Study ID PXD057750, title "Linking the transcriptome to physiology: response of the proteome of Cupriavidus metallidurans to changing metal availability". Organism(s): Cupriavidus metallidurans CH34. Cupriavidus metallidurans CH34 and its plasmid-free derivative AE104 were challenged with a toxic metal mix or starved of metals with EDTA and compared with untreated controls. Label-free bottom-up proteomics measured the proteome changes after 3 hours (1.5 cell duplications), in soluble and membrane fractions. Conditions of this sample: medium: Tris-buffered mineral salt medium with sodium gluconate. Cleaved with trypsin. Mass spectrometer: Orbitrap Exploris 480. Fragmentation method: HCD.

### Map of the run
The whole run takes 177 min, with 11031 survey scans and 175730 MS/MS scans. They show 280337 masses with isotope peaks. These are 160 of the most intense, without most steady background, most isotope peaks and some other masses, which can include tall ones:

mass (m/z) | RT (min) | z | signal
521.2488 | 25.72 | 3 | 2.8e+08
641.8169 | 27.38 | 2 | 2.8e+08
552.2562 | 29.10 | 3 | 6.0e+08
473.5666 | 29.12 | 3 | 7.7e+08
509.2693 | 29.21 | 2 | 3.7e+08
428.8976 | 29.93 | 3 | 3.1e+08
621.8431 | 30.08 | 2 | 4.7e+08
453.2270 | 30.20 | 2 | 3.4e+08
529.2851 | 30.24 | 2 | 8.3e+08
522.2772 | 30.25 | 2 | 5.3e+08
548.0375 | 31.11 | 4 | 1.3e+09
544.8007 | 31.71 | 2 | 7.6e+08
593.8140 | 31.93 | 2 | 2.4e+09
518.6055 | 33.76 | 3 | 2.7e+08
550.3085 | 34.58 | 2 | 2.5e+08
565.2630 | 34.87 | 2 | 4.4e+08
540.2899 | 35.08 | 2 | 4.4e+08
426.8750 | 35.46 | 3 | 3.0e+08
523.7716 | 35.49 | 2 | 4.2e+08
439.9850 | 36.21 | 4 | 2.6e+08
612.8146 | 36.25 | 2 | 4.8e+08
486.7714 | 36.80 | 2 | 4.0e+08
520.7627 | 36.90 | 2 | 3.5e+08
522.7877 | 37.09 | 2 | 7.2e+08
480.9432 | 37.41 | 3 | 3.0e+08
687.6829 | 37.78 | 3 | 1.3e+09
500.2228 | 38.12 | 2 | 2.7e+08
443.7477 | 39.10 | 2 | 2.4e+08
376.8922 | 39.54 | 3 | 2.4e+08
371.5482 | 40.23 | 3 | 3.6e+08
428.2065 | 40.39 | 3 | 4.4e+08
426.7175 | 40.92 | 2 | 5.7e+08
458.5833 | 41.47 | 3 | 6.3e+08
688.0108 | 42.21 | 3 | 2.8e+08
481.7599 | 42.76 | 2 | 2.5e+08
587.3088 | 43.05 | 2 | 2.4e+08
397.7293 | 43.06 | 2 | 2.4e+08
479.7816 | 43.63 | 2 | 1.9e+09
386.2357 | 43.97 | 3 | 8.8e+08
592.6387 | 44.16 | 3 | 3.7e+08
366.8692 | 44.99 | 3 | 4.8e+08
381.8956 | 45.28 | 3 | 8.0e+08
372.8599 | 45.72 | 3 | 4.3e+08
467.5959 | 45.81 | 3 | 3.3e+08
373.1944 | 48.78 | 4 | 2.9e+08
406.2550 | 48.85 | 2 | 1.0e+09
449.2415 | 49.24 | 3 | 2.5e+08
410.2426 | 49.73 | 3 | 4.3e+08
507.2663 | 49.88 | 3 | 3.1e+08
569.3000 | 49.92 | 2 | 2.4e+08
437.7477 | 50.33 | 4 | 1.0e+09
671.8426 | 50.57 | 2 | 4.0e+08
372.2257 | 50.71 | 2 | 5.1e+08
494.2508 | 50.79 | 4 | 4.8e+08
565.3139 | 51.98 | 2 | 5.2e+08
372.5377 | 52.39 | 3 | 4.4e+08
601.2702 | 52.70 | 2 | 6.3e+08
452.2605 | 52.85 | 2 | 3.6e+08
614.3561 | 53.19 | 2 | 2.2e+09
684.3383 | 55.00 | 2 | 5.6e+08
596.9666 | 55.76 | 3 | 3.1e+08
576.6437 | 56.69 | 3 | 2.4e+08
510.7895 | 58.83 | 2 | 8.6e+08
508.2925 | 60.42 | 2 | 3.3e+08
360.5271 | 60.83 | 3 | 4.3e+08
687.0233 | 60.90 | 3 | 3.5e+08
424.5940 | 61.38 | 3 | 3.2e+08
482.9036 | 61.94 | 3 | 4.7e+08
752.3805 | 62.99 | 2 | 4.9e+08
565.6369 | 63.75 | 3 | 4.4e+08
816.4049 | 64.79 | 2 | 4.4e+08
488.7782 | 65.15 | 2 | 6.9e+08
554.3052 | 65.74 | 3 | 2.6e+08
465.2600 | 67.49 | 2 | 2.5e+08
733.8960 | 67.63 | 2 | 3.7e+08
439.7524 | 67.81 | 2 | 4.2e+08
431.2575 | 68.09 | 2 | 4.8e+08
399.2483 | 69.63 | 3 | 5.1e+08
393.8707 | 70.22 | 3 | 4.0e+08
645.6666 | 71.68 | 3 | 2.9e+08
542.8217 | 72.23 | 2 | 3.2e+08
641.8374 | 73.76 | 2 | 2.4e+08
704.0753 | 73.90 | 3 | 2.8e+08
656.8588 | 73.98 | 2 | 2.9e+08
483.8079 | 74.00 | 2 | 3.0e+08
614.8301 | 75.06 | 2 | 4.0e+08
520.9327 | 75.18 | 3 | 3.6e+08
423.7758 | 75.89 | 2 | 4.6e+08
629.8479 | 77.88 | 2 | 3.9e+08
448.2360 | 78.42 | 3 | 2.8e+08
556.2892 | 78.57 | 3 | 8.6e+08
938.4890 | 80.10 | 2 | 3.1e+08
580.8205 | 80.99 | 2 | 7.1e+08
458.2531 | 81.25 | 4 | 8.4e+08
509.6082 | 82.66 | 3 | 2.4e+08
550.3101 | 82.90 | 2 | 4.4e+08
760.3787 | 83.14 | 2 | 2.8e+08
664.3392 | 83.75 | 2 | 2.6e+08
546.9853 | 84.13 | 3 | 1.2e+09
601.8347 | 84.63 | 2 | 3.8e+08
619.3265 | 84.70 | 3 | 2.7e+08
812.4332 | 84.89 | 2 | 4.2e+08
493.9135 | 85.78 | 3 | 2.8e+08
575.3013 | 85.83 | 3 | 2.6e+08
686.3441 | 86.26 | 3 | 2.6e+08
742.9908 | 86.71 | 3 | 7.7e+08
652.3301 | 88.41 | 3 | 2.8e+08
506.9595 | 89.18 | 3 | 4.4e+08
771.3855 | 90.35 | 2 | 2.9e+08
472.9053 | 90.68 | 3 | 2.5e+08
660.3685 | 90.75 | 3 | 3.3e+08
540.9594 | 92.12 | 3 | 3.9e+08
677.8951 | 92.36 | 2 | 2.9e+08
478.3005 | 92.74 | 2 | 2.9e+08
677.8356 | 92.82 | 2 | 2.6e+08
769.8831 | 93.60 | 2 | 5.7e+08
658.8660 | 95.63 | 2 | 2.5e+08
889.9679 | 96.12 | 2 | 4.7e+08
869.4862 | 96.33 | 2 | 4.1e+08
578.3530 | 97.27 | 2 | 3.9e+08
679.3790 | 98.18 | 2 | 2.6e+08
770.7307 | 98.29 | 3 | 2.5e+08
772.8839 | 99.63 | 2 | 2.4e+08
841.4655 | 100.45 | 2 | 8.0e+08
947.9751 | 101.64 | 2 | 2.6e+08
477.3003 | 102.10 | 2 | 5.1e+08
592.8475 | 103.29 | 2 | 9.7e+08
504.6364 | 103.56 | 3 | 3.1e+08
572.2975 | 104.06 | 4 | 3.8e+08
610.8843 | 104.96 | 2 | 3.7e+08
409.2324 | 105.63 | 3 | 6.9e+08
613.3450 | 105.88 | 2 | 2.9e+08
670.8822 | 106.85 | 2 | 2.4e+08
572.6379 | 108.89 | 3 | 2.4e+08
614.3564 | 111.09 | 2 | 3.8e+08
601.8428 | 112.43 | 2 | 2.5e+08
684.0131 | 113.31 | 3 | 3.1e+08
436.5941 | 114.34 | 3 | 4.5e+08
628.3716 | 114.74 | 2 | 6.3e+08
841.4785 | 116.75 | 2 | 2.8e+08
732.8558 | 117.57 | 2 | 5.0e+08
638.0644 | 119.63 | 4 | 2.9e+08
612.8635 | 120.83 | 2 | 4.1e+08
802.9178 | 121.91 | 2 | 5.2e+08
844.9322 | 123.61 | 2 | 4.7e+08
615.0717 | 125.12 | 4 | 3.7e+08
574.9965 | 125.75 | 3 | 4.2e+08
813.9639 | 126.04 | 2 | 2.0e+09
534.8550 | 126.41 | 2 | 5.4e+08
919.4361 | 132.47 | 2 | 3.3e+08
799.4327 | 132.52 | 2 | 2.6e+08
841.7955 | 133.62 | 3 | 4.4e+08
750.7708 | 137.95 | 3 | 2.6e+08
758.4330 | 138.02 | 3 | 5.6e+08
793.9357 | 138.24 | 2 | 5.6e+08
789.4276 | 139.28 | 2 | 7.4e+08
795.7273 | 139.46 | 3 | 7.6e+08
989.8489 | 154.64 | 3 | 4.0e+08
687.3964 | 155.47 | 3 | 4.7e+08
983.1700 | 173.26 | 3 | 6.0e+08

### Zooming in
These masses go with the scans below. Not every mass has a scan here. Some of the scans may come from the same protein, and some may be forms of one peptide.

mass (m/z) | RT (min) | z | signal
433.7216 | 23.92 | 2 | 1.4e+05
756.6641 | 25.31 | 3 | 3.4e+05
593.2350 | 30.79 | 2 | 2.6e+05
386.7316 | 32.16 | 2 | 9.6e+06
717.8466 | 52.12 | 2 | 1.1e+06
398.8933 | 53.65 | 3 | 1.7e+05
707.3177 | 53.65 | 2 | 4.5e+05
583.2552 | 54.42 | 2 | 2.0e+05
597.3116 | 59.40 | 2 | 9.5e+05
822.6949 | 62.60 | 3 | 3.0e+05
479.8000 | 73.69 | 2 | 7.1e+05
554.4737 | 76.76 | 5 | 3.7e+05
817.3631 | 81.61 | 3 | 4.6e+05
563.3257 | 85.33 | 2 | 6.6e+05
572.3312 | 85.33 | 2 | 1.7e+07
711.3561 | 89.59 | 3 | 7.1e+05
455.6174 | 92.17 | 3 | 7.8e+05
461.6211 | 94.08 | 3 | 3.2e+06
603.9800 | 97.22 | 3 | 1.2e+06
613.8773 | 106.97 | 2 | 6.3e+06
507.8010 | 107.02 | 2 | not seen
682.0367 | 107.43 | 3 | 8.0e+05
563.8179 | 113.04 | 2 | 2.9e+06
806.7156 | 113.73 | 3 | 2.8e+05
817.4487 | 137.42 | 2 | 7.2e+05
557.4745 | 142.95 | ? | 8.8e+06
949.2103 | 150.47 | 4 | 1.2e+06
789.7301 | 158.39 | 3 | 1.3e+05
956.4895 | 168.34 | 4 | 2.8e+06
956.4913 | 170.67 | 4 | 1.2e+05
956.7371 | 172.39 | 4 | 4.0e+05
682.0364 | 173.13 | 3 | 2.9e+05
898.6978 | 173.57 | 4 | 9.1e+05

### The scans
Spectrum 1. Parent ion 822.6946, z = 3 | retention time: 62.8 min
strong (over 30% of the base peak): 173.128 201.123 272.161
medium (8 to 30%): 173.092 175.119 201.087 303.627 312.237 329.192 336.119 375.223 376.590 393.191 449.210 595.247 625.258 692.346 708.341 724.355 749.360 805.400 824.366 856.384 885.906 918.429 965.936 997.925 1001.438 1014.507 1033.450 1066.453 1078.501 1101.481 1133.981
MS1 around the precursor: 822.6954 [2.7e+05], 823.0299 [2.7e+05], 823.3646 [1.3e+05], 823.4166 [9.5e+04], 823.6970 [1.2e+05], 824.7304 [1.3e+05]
Marked peaks: {"internal-AE-28": 173.092, "a2": 173.128, "y1": 175.119, "internal-AE": 201.087, "b2": 201.123, "b3": 272.161, "y3-64": 329.192, "y3": 393.191, "y5": 595.247, "y6": 708.341, "y17^2": 997.925, "y18-64^2": 1001.438, "y9-64": 1014.507, "y18^2": 1033.450, "y9": 1078.501}
Candidate sequences:
* SLAEAC(cam)TGDDRPDC(cam)PILSDM(ox)AR	probable
Source protein: DNA-binding transcriptional activator of copper-responsive regulon genes (cupR, Q1LHI1)

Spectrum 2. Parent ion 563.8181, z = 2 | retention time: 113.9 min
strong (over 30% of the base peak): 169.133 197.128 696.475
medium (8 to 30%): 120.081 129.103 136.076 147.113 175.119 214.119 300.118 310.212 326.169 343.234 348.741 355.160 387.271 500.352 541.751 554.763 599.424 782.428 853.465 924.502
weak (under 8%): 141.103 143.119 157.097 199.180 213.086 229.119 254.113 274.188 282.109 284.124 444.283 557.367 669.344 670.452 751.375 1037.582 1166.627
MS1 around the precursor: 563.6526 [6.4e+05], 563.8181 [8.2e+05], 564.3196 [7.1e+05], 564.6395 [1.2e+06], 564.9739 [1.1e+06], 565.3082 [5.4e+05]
Marked peaks: {"internal-PV-28": 169.133, "y1": 175.119, "internal-PV": 197.128, "y2": 274.188, "b3-18": 282.109, "b3": 300.118, "internal-PVL": 310.212, "y6^2": 348.741, "y3": 387.271, "y4": 500.352, "y5": 599.424, "y6": 696.475}
Candidate sequences:
* (pyro)-QSTMPVLLVR	secure
Source protein: Universal stress protein, UspA family (uspA8, Q1LI08)

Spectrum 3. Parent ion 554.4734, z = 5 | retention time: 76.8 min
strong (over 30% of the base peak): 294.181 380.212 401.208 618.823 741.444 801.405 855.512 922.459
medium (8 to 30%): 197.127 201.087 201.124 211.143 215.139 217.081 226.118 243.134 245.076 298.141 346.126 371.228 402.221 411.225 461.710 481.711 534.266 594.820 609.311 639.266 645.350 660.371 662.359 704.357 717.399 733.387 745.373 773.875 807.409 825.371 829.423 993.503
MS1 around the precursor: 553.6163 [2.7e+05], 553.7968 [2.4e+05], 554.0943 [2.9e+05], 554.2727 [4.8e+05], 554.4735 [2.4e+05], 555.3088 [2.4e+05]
Marked peaks: -
Candidate sequences: unidentified

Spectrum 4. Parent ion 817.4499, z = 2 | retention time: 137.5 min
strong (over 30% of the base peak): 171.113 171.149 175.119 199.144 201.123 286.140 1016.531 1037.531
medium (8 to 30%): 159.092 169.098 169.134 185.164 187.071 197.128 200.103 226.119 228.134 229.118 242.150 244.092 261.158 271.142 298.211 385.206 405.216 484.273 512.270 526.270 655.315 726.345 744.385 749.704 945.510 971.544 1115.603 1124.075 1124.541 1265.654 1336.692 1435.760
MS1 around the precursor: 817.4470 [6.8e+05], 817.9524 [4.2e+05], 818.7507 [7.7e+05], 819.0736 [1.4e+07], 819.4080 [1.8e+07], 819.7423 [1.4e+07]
Marked peaks: {"internal-VA": 171.113, "a2": 171.149, "internal-AD": 187.071, "b2": 199.144, "internal-DL-28": 201.123, "internal-DL": 229.118, "internal-VAD": 286.140, "b3": 298.211, "internal-VVAD": 385.206, "b5": 484.273, "internal-PTLAE": 512.270, "y4": 526.270, "y5": 655.315, "y6": 726.345, "y9": 1037.531, "y11": 1265.654, "y12": 1336.692, "y13": 1435.760}
Candidate sequences:
* VVVADLPTLAEFTMK	secure
Source protein: Transcriptional regulator, AsnC/Lrp family (Rmet_3532, Q1LHH2)

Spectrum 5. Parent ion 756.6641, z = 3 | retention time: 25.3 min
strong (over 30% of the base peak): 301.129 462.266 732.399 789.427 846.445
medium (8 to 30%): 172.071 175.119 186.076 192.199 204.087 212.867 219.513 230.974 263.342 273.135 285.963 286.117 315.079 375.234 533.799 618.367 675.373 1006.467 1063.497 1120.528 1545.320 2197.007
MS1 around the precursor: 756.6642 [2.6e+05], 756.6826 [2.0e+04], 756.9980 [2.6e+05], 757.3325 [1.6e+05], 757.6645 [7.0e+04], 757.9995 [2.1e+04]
Marked peaks: -
Candidate sequences: no confident match

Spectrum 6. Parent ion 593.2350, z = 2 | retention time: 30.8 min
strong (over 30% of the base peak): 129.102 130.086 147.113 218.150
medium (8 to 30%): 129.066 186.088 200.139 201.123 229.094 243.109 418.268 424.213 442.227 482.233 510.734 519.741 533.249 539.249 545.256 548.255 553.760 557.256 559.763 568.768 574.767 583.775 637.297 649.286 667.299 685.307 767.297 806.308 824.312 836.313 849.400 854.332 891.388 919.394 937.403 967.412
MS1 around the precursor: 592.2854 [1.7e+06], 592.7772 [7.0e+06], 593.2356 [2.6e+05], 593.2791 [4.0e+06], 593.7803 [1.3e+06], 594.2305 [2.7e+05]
Marked peaks: -
Candidate sequences: unassigned

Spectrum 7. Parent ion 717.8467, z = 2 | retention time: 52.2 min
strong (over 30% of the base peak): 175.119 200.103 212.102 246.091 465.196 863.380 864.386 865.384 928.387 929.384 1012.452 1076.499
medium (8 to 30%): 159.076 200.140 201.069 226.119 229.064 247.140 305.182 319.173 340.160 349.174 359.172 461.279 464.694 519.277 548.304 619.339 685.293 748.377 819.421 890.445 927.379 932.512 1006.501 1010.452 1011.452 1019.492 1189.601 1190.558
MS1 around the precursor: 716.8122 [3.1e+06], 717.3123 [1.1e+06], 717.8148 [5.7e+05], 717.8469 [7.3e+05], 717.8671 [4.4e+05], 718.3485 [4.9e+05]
Marked peaks: {"y2-18": 200.140, "b2-17": 229.064, "b2": 246.091, "y3": 305.182, "b3": 359.172, "y5": 461.279, "y6": 548.304, "y7": 619.339, "y8": 748.377, "y9": 819.421, "y10": 890.445, "y11": 1019.492, "y13": 1189.601}
Candidate sequences:
* MNIGEAAEASGVSAK	secure
Source protein: DNA-binding transcriptional activator of copper-responsive regulon genes (cupR, Q1LHI1)

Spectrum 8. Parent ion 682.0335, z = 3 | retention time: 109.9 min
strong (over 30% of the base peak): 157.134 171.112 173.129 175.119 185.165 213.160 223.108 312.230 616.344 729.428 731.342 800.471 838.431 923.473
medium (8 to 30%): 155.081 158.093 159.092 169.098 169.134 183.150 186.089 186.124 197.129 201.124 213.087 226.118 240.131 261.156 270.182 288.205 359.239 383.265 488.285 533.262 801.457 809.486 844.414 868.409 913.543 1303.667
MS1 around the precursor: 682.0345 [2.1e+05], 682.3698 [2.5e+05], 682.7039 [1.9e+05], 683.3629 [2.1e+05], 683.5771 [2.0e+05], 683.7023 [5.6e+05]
Marked peaks: {"y1-17": 158.093, "internal-VA": 171.112, "y1": 175.119, "a2": 185.165, "b2": 213.160, "internal-VVA": 270.182, "y2": 288.205, "b3": 312.230, "y3": 359.239, "b4": 383.265, "y4": 488.285, "y5": 616.344, "y6": 729.428, "y7": 800.471, "y8": 913.543}
Candidate sequences:
* IVVAVDGSSTSDLALQEAIR	secure
Source protein: Universal stress protein, UspA family (uspA8, Q1LI08)

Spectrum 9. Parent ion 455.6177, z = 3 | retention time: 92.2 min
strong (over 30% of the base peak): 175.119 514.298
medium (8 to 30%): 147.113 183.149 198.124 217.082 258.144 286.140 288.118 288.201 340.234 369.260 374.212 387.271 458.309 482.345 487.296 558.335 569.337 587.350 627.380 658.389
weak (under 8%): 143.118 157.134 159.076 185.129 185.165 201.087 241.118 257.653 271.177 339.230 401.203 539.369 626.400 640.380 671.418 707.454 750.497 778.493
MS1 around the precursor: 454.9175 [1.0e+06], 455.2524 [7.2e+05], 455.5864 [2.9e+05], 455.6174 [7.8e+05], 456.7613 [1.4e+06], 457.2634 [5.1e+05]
Marked peaks: {"y1": 175.119, "y2-17": 271.177, "y2": 288.201, "b3": 369.260, "y3": 387.271, "y4": 458.309, "b4": 482.345, "b5": 539.369, "y5-18": 569.337, "y5": 587.350, "y6-18": 640.380, "y6": 658.389, "b7": 707.454, "a8": 750.497, "b8": 778.493}
Candidate sequences:
* RLVLGS(-h2o)VAEAVIR	favoured
Source protein: Universal stress protein, UspA family (uspA8, Q1LI08), if the peptide is right

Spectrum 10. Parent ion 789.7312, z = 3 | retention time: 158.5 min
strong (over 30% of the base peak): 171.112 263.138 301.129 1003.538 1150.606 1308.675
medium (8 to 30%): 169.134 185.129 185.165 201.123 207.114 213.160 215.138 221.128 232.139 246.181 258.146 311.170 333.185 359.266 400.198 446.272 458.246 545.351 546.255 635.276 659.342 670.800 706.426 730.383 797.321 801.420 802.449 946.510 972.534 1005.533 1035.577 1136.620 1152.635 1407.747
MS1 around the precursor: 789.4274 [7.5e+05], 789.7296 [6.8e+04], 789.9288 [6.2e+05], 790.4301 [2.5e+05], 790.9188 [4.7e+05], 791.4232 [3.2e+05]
Marked peaks: {"y2": 232.139, "y4-18": 400.198, "y5": 546.255, "b11^2": 635.276, "y6": 659.342, "b12^2": 670.800, "y7": 730.383, "b7": 797.321, "y8": 801.420}
Candidate sequences:
* MNHADLDPFDLALLAALQADGR	probable
Source protein: Transcriptional regulator, AsnC/Lrp family (Rmet_3532, Q1LHH2)

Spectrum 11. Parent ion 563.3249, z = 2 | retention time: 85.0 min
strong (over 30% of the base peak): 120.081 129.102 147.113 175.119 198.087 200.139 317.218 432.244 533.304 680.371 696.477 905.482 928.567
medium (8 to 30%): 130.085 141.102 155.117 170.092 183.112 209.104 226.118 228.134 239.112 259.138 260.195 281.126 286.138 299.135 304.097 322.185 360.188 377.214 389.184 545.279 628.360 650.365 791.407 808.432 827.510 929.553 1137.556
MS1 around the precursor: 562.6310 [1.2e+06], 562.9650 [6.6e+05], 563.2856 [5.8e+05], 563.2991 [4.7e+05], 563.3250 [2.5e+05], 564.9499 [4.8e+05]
Marked peaks: {"a2": 170.092, "y1": 175.119, "b2": 198.087, "b3-18": 281.126, "b3": 299.135, "y6": 696.477, "y8": 928.567}
Candidate sequences:
* QS(-h2o)TMPVLLVR	uncertain
Source protein: Universal stress protein, UspA family (uspA8, Q1LI08), if the peptide is right

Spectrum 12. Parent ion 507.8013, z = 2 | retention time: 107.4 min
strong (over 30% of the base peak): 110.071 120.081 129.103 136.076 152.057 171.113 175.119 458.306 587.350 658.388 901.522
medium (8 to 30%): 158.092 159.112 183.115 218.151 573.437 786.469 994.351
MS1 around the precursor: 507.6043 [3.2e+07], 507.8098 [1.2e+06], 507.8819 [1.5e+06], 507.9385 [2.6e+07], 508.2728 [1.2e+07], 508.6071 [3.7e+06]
Marked peaks: {"y1-17": 158.092, "b2": 171.113, "y1": 175.119, "y4": 458.306, "y5": 587.350, "y6": 658.388}
Candidate sequences:
* LGSVAEAVIR	secure
Source protein: Universal stress protein, UspA family (uspA8, Q1LI08)

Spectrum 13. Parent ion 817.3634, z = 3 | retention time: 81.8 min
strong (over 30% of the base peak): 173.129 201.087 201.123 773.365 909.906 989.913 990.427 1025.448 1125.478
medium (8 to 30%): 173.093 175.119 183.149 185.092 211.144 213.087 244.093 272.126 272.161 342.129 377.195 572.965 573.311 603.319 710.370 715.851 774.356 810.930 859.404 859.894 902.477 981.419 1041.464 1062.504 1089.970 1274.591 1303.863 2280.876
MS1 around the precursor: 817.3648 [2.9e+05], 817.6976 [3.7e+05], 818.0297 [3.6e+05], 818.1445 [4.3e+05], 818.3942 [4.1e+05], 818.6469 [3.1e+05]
Relative to scan 1, the neutral mass is about 15.99 Da lighter. The peaks in common include scan 1's b2, b3 and y1. Moved by the same mass, divided by the ion's charge: that scan's y3 to 377.195, y9 to 1062.504, y17^2 to 989.913, y18^2 to 1025.448.
Marked peaks: {"internal-AE-28": 173.093, "a2": 173.129, "y1": 175.119, "internal-PI-28": 183.149, "internal-PD-28": 185.092, "internal-AE": 201.087, "b2": 201.123, "internal-PI": 211.144, "internal-PD": 213.087, "internal-AEA": 272.126, "b3": 272.161, "y3": 377.195, "y12^2": 715.851, "y13^2": 773.365, "y8": 902.477, "y16^2": 909.906, "y17-17^2": 981.419, "y17^2": 989.913, "y18^2": 1025.448, "y9": 1062.504, "y19^2": 1089.970, "y20^2": 1125.478, "y11": 1274.591}
Candidate sequences:
* SLAEAC(cam)TGDDRPDC(cam)PILSDMAR	secure
Source protein: DNA-binding transcriptional activator of copper-responsive regulon genes (cupR, Q1LHI1)

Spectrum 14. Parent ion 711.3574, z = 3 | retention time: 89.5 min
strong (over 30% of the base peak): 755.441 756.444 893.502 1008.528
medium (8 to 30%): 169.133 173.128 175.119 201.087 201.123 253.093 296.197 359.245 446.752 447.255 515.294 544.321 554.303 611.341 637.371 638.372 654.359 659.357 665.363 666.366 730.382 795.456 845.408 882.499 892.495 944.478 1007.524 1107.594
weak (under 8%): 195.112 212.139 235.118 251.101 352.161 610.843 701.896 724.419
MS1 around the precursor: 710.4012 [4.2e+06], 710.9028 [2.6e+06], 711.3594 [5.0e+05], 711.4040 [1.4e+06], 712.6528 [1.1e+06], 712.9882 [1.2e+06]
Marked peaks: -
Candidate sequences: not identified

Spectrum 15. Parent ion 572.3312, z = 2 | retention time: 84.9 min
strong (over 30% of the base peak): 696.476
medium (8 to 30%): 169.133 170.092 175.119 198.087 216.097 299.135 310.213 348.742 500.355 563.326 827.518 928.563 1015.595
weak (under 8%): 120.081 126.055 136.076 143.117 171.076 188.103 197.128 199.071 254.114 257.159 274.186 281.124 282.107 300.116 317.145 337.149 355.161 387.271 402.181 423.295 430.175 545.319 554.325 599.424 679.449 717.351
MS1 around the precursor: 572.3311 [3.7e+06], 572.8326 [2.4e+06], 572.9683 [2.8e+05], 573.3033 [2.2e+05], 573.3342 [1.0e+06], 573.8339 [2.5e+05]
Against scan 2, the neutral mass is about 17.03 Da heavier. Recurring here: that scan's y1, y2, y3, y4, y5, y6 and y6^2. Moved by the same mass: scan 2's b3 to 317.145.
Marked peaks: {"internal-PV-28": 169.133, "y1": 175.119, "a2": 188.103, "internal-PV": 197.128, "b2-18": 198.087, "b2-17": 199.071, "b2": 216.097, "y2-17": 257.159, "y2": 274.186, "b3-18": 299.135, "b3-17": 300.116, "internal-PVL": 310.213, "b3": 317.145, "y6^2": 348.742, "y3": 387.271, "internal-PVLL": 423.295, "b4-18": 430.175, "y4": 500.355, "precursor-18^2": 563.326, "y5": 599.424, "y6-17": 679.449, "y6": 696.476, "y7": 827.518, "y8": 928.563, "y9": 1015.595}
Candidate sequences:
* QSTMPVLLVR	secure
Source protein: Universal stress protein, UspA family (uspA8, Q1LI08)

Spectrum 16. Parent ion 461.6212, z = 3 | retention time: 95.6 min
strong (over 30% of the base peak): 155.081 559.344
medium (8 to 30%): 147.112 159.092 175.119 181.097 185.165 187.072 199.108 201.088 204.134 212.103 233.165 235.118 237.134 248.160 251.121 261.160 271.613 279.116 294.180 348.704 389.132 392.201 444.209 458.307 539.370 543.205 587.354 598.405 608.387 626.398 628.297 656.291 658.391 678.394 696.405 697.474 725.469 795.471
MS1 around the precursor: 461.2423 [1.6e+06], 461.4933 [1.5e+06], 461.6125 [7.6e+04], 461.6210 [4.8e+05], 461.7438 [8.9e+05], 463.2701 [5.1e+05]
Against scan 12, the neutral mass is about 368.25 Da heavier. Recurring here: scan 12's y1, y4, y5 and y6. Shifted by that mass: scan 12's b2 to 539.370 (b5 here).
Marked peaks: {"y1": 175.119, "b4-17^2": 233.165, "y5^2": 294.180, "y4": 458.307, "b5": 539.370, "y5": 587.354, "a6": 598.405, "b6-18": 608.387, "b6": 626.398, "y6": 658.391, "a7": 697.474, "b7": 725.469}
Candidate sequences:
* RLVLGSVAEAVIR	secure
Source protein: Universal stress protein, UspA family (uspA8, Q1LI08)

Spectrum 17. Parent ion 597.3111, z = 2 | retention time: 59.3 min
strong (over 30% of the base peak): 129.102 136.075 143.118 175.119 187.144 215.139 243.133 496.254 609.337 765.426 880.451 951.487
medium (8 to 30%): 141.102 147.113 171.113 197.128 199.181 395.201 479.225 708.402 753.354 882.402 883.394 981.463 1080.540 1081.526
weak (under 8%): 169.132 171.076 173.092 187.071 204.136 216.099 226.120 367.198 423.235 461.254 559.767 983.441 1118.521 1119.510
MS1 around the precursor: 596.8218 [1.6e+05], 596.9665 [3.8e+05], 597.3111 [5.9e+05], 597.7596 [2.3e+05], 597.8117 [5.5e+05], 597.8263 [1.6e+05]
Marked peaks: {"imm Y": 136.075, "y1": 175.119, "internal-AD": 187.071, "a2": 215.139, "b2": 243.133, "y3": 395.201, "y4-17": 479.225, "y4": 496.254, "y5": 609.337, "y6": 708.402, "y7": 765.426, "y8": 880.451, "y9": 951.487, "y10": 1080.540}
Candidate sequences:
* LEADGVITGYR	secure
Source protein: Transcriptional regulator, AsnC/Lrp family (Rmet_3532, Q1LHH2)

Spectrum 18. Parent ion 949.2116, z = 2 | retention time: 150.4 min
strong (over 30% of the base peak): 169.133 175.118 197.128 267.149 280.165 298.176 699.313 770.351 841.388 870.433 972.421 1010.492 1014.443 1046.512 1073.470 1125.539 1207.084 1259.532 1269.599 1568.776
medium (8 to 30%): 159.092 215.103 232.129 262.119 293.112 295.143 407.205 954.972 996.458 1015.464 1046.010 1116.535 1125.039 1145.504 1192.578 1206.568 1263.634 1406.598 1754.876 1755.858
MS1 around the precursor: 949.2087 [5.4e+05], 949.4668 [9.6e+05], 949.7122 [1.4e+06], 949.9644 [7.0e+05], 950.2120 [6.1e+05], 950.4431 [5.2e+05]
Marked peaks: -
Candidate sequences: unknown
Some peaks fit a peptide that may have been co-isolated: FFTFLSRPEIQSDWHQATGYLPVTMAAYEMTR/4 at m/z 949.21, with y1 175.118, b2 295.143, y3 407.205, y5 699.313, y6 770.351, y7 841.388, y9 1073.470, y11 1269.599, b13 1568.776

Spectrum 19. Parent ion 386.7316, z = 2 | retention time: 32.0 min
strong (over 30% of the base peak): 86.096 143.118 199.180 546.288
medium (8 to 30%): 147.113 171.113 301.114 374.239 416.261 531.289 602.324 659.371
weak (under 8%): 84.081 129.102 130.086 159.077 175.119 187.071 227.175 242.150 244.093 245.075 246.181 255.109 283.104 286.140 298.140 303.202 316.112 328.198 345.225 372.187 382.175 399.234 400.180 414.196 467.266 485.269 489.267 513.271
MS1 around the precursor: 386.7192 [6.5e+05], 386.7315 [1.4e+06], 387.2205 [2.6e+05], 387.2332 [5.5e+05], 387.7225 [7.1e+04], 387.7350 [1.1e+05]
Marked peaks: {"imm K-17": 84.081, "imm L/I": 86.096, "y1-18": 129.102, "y1-17": 130.086, "internal-LG-28": 143.118, "y1": 147.113, "internal-DA-28": 159.077, "internal-LG": 171.113, "internal-DA": 187.071, "a2": 199.180, "b2": 227.175, "internal-GDA": 244.093, "y2": 246.181, "internal-LGD": 286.140, "internal-GDAG": 301.114, "y3": 303.202, "y4": 374.239, "y5": 489.267, "y6": 546.288, "y7": 659.371}
Candidate sequences:
* LLGDAGVK	secure
Source protein: Universal stress protein, UspA family (uspA8, Q1LI08)

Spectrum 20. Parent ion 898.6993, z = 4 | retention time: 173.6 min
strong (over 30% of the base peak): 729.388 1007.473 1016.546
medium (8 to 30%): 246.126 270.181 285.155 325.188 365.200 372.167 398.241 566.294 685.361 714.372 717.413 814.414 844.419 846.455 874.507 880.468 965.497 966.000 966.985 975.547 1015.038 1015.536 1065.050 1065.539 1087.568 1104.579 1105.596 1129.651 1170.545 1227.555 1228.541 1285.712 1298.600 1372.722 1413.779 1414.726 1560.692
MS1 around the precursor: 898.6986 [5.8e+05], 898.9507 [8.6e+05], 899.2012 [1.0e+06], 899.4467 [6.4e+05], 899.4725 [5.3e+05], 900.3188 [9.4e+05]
Marked peaks: {"b4": 285.155, "y6^2": 365.200, "b9": 714.372, "y6": 729.388, "y7": 844.419, "y8": 1007.473, "y9": 1170.545, "y10": 1227.555, "y11": 1298.600, "y13": 1560.692}
Candidate sequences:
* VAGGSGATILALYVVDNAM(ox)VLFDAGYYDPSQIER	probable
Source protein: Universal stress protein, UspA family (uspA8, Q1LI08)

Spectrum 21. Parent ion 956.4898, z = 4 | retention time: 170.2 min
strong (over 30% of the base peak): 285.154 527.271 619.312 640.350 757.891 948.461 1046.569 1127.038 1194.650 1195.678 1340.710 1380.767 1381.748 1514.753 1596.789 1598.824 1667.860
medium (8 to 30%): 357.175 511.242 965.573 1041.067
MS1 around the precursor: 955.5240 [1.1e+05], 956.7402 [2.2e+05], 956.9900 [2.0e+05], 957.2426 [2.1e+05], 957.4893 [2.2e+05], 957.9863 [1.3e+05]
Marked peaks: {"internal-AGDI": 357.175, "y5": 527.271, "b5": 619.312, "y6": 640.350, "b8": 948.461, "y9": 965.573, "y12": 1194.650, "y15": 1596.789, "y16": 1667.860}
Candidate sequences:
* FETQLVTEPAVAGDIAGSINAAASEWGGDLLVIGTHGR	uncertain
Source protein: Universal stress protein, UspA family (uspA8, Q1LI08), if the peptide is right

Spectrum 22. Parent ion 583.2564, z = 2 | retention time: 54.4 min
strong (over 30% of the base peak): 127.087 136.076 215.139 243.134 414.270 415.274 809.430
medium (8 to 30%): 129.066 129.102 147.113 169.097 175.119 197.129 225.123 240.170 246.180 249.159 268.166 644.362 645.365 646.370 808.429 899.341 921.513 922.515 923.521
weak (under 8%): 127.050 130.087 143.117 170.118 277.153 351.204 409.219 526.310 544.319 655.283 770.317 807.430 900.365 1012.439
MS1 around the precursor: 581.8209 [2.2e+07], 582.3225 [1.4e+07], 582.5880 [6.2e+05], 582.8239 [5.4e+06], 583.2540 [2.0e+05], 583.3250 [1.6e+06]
Marked peaks: -
Candidate sequences: unknown

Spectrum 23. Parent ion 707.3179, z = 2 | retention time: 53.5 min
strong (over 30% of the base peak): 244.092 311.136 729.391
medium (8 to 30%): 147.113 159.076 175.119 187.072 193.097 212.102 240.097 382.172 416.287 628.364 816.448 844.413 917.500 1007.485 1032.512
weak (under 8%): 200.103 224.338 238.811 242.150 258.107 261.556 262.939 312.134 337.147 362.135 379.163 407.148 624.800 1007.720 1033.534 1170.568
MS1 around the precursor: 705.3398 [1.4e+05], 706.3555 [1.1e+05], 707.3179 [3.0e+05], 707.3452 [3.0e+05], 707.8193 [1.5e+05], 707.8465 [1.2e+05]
Relative to scan 20, this peptide measures about 2178.15 Da lighter. The peaks in common include scan 20's y6, y7 and y8.
Marked peaks: {"a2": 159.076, "y1": 175.119, "b2": 187.072, "internal-QI": 242.150, "b3": 244.092, "y6": 729.391, "y7": 844.413, "y8": 1007.485}
Candidate sequences:
* DAGYYDPSQIER	secure
Source protein: Universal stress protein, UspA family (uspA8, Q1LI08)

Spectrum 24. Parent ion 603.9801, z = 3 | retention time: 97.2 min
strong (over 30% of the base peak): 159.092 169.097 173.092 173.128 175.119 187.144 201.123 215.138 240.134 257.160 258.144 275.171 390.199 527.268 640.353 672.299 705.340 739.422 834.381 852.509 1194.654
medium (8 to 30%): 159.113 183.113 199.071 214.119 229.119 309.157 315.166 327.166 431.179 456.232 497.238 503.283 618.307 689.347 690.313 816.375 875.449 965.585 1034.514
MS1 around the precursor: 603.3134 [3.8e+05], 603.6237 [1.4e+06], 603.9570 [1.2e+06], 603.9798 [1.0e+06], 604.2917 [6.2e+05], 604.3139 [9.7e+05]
Marked peaks: {"imm W": 159.092, "y1": 175.119, "b3": 214.119, "y5": 527.268, "y6": 640.353, "y7": 739.422, "y8": 852.509, "y9": 965.585, "y12": 1194.654}
Candidate sequences:
* AAASEWGGDLLVIGTHGR	probable
Source protein: Universal stress protein, UspA family (uspA8, Q1LI08)

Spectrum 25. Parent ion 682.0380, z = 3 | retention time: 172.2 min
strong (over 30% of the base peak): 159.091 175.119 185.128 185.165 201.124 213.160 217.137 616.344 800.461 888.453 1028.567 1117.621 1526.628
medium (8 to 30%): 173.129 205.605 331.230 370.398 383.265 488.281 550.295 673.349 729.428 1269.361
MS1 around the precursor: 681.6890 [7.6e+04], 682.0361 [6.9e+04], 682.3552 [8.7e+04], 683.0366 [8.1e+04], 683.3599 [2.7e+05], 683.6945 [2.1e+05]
Same precursor as scan 8, but 62 min later. Shared peaks include scan 8's b2, b4, y1, y4, y5, y6 and y7.
Marked peaks: {"y1": 175.119, "internal-LA": 185.128, "a2": 185.165, "b2": 213.160, "b4": 383.265, "y4": 488.281, "y5": 616.344, "y6": 729.428, "y7": 800.461, "y9": 1028.567}
Candidate sequences:
* IVVAVDGSSTSDLALQEAIR	probable
Source protein: Universal stress protein, UspA family (uspA8, Q1LI08)

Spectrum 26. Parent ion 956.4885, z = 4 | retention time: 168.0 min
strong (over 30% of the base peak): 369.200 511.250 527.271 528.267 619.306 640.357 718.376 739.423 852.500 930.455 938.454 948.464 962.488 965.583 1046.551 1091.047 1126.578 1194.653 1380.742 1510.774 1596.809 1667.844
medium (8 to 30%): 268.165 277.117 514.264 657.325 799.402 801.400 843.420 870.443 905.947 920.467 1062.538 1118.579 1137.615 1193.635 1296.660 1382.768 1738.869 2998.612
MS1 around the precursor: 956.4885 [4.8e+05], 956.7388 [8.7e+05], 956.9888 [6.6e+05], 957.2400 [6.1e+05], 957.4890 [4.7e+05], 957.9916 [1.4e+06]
Relative to scan 24, the neutral mass is about 2013.01 Da heavier. Recurring here: scan 24's y5, y6, y7, y8, y9 and y12.
Marked peaks: {"internal-PAV": 268.165, "b2": 277.117, "y3": 369.200, "internal-PAVAGD": 511.250, "y5": 527.271, "b5": 619.306, "y6": 640.357, "b6": 718.376, "y7": 739.423, "b7-18": 801.400, "y8": 852.500, "a8": 920.467, "b8-18": 930.455, "b8": 948.464, "y19^2": 962.488, "y9": 965.583, "y21^2": 1062.538, "y22^2": 1091.047, "y23^2": 1126.578, "y11": 1137.615, "y12": 1194.653, "y13": 1380.742, "y15": 1596.809, "y16": 1667.844, "y17": 1738.869}
Candidate sequences:
* FETQLVTEPAVAGDIAGSINAAASEWGGDLLVIGTHGR	secure
Source protein: Universal stress protein, UspA family (uspA8, Q1LI08)

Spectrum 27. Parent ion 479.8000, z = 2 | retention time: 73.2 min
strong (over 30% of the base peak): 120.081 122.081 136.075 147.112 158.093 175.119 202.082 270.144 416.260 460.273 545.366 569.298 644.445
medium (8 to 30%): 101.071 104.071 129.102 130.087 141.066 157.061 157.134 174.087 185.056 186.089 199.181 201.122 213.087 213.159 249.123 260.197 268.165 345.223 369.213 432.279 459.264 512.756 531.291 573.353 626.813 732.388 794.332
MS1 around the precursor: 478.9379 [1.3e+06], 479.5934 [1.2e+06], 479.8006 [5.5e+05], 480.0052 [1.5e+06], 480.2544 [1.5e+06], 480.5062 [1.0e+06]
Marked peaks: {"y1-18": 129.102, "y1-17": 130.087, "y1": 147.112, "a2": 174.087, "b2-17": 185.056, "b2": 202.082, "y2": 260.197, "y4": 432.279, "y5": 545.366}
Candidate sequences:
* SNIVLTALK	secure
Source protein: Transcriptional regulator, AsnC/Lrp family (Rmet_3532, Q1LHH2)

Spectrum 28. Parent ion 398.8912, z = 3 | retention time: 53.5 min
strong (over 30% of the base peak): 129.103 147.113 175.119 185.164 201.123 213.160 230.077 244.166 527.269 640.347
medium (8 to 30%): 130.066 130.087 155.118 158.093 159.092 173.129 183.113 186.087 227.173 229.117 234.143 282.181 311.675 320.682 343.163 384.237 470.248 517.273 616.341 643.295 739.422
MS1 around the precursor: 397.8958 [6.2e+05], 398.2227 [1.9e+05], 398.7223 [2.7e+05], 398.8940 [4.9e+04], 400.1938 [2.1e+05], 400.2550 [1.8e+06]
Against scan 24, this peptide measures about 615.27 Da lighter. Shared peaks include scan 24's y1, y5, y6 and y7.
Marked peaks: {"y1-17": 158.093, "y1": 175.119, "b3": 230.077, "y6-18^2": 311.675, "y6^2": 320.682, "b4": 343.163, "y4": 470.248, "y5": 527.269, "y6": 640.347, "y7": 739.422}
Candidate sequences:
* GGDLLVIGTHGR	secure
Source protein: Universal stress protein, UspA family (uspA8, Q1LI08)

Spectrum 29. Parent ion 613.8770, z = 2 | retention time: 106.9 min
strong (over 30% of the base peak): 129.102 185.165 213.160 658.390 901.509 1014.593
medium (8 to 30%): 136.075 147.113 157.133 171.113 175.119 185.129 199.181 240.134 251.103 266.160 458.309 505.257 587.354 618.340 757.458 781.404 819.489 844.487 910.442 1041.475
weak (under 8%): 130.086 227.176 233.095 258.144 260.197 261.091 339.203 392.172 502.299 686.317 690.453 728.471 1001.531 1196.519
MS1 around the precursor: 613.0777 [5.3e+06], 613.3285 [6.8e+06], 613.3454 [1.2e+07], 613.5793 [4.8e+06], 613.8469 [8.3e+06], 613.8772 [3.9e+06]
Compared with scan 16, this peptide measures about 156.10 Da lighter. Recurring here: that scan's y1, y4, y5 and y6.
Marked peaks: {"internal-LG": 171.113, "y1": 175.119, "a2": 185.165, "b2": 213.160, "internal-LGS-18": 240.134, "internal-LGS": 258.144, "y4": 458.309, "y5": 587.354, "y6": 658.390, "y7": 757.458, "y8": 844.487, "y9": 901.509, "y10": 1014.593}
Candidate sequences:
* LVLGSVAEAVIR	secure
Source protein: Universal stress protein, UspA family (uspA8, Q1LI08)
Looks chimeric with: ALMEYLLC(cam)GR/2 at m/z 613.31, with b2 185.129, y3 392.172, y4 505.257, y5 618.340, y6 781.404, y7 910.442

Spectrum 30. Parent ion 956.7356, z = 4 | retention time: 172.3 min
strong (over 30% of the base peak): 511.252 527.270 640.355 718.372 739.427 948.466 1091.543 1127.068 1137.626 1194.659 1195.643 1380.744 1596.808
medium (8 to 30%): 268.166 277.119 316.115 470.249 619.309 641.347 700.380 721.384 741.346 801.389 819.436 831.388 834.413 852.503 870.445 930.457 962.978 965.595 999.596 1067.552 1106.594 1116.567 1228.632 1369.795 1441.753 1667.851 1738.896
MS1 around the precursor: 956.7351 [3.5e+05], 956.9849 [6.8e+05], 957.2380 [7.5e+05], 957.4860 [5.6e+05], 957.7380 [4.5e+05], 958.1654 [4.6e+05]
Against scan 26, the neutral mass is about 0.99 Da heavier. Shared peaks include scan 26's y8, y9, y11, y12, y13, y15, y16 and y17. Shifted by that mass, divided by the ion's charge: scan 26's y19^2 to 962.978, y22^2 to 1091.543, y23^2 to 1127.068.
Marked peaks: {"internal-PAV": 268.166, "b2": 277.119, "y4": 470.249, "internal-PAVAGD": 511.252, "y5": 527.270, "b5": 619.309, "y6": 640.355, "b6-18": 700.380, "b6": 718.372, "y7": 739.427, "b7": 819.436, "y16^2": 834.413, "y8": 852.503, "y27^3": 870.445, "b8-18": 930.457, "b8": 948.466, "y19^2": 962.978, "y9": 965.595, "y22^2": 1091.543, "b10": 1116.567, "y23^2": 1127.068, "y11": 1137.626, "y12": 1194.659, "y13": 1380.744, "y15": 1596.808, "y16": 1667.851, "y17": 1738.896}
Candidate sequences:
* FETQLVTEPAVAGDIAGSIN(deam)AAASEWGGDLLVIGTHGR	probable
Source protein: Universal stress protein, UspA family (uspA8, Q1LI08)

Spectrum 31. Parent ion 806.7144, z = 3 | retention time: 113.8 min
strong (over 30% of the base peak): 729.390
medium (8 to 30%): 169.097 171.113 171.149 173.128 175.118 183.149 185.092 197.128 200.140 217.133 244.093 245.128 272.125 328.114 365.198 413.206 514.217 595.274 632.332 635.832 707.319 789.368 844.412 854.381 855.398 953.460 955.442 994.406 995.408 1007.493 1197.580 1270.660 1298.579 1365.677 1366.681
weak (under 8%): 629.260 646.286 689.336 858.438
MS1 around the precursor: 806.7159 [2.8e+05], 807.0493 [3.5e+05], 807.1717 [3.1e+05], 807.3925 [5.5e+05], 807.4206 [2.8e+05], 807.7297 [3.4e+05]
Against scan 20, the neutral mass is about 1173.65 Da lighter. Shared peaks include scan 20's y6, y6^2, y7, y8 and y11.
Marked peaks: {"a2": 171.149, "y1": 175.118, "internal-PS": 185.092, "internal-DAG": 244.093, "y6^2": 365.198, "b6-17": 629.260, "y5": 632.332, "b6": 646.286, "y12^2": 707.319, "y6": 729.390, "y7": 844.412, "b8": 858.438, "y8": 1007.493, "y11": 1298.579}
Candidate sequences:
* VVDNAM(ox)VLFDAGYYDPSQIER	probable
Source protein: Universal stress protein, UspA family (uspA8, Q1LI08)

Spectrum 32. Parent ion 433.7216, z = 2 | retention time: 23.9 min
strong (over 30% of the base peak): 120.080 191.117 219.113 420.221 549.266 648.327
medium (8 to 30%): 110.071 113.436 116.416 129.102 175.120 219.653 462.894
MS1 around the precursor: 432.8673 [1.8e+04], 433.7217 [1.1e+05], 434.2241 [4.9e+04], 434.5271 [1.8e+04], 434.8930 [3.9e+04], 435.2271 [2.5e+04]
Marked peaks: {"imm F": 120.080, "y1": 175.120, "a2": 191.117, "b2": 219.113, "y4": 420.221, "y5": 549.266, "y6": 648.327}
Candidate sequences:
* AFVESGTR	secure
Source protein: Universal stress protein, UspA family (uspA8, Q1LI08)

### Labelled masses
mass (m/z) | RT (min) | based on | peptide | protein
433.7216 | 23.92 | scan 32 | AFVESGTR | uspA8
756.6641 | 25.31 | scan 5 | no label | -
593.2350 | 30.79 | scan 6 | no label | -
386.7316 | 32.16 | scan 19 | LLGDAGVK | uspA8
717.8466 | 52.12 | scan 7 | MNIGEAAEASGVSAK | cupR
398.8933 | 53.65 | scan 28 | GGDLLVIGTHGR | uspA8
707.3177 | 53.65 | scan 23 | DAGYYDPSQIER | uspA8
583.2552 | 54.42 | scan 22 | no label | -
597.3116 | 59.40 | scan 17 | LEADGVITGYR | Transcriptional regulator, AsnC/Lrp family (Q1LHH2)
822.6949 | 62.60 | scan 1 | SLAEAC(cam)TGDDRPDC(cam)PILSDM(ox)AR | cupR
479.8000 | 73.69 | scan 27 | SNIVLTALK | Transcriptional regulator, AsnC/Lrp family (Q1LHH2)
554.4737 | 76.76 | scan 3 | no label | -
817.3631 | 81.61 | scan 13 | SLAEAC(cam)TGDDRPDC(cam)PILSDMAR | cupR
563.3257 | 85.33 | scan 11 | QS(-h2o)TMPVLLVR (only a guess) | uspA8, if the peptide is right
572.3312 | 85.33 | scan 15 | QSTMPVLLVR | uspA8
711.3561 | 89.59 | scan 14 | no label | -
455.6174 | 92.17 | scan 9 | RLVLGS(-h2o)VAEAVIR (uncertain) | uspA8, if the peptide is right
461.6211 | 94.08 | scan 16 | RLVLGSVAEAVIR | uspA8
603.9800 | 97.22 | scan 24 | AAASEWGGDLLVIGTHGR | uspA8
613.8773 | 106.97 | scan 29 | LVLGSVAEAVIR | uspA8
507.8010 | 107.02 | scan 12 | LGSVAEAVIR | uspA8
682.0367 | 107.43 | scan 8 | IVVAVDGSSTSDLALQEAIR | uspA8
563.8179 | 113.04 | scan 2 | (pyro)-QSTMPVLLVR | uspA8
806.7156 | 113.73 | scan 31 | VVDNAM(ox)VLFDAGYYDPSQIER | uspA8
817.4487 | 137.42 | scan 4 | VVVADLPTLAEFTMK | Transcriptional regulator, AsnC/Lrp family (Q1LHH2)
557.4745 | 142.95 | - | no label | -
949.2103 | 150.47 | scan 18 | no label | -
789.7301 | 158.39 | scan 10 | MNHADLDPFDLALLAALQADGR | Transcriptional regulator, AsnC/Lrp family (Q1LHH2)
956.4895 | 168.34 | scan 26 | FETQLVTEPAVAGDIAGSINAAASEWGGDLLVIGTHGR | uspA8
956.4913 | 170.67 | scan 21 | FETQLVTEPAVAGDIAGSINAAASEWGGDLLVIGTHGR (uncertain) | uspA8, if the peptide is right
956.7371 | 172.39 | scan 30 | FETQLVTEPAVAGDIAGSIN(deam)AAASEWGGDLLVIGTHGR | uspA8
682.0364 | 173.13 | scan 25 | IVVAVDGSSTSDLALQEAIR | uspA8
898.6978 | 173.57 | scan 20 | VAGGSGATILALYVVDNAM(ox)VLFDAGYYDPSQIER | uspA8

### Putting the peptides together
- Scans 1, 7 and 13: 2 peptides of DNA-binding transcriptional activator of copper-responsive regulon genes (cupR, Q1LHI1). These scans cover residues 1-15 and 107-128 of its 139 residues.
- Scans 2, 8, 12, 15, 16, 19, 20, 23, 24, 25, 26, 28, 29, 30, 31 and 32: 13 peptides of Universal stress protein, UspA family (uspA8, Q1LI08). These scans cover residues 9-70, 78-123 and 128-150 of its 156 residues. Scans 9, 11 and 21 may belong here too.
- Scans 4, 10, 17 and 27: 4 peptides of Transcriptional regulator, AsnC/Lrp family (Rmet_3532, Q1LHH2). These scans cover residues 1-22, 46-56, 113-127 and 140-148 of its 159 residues.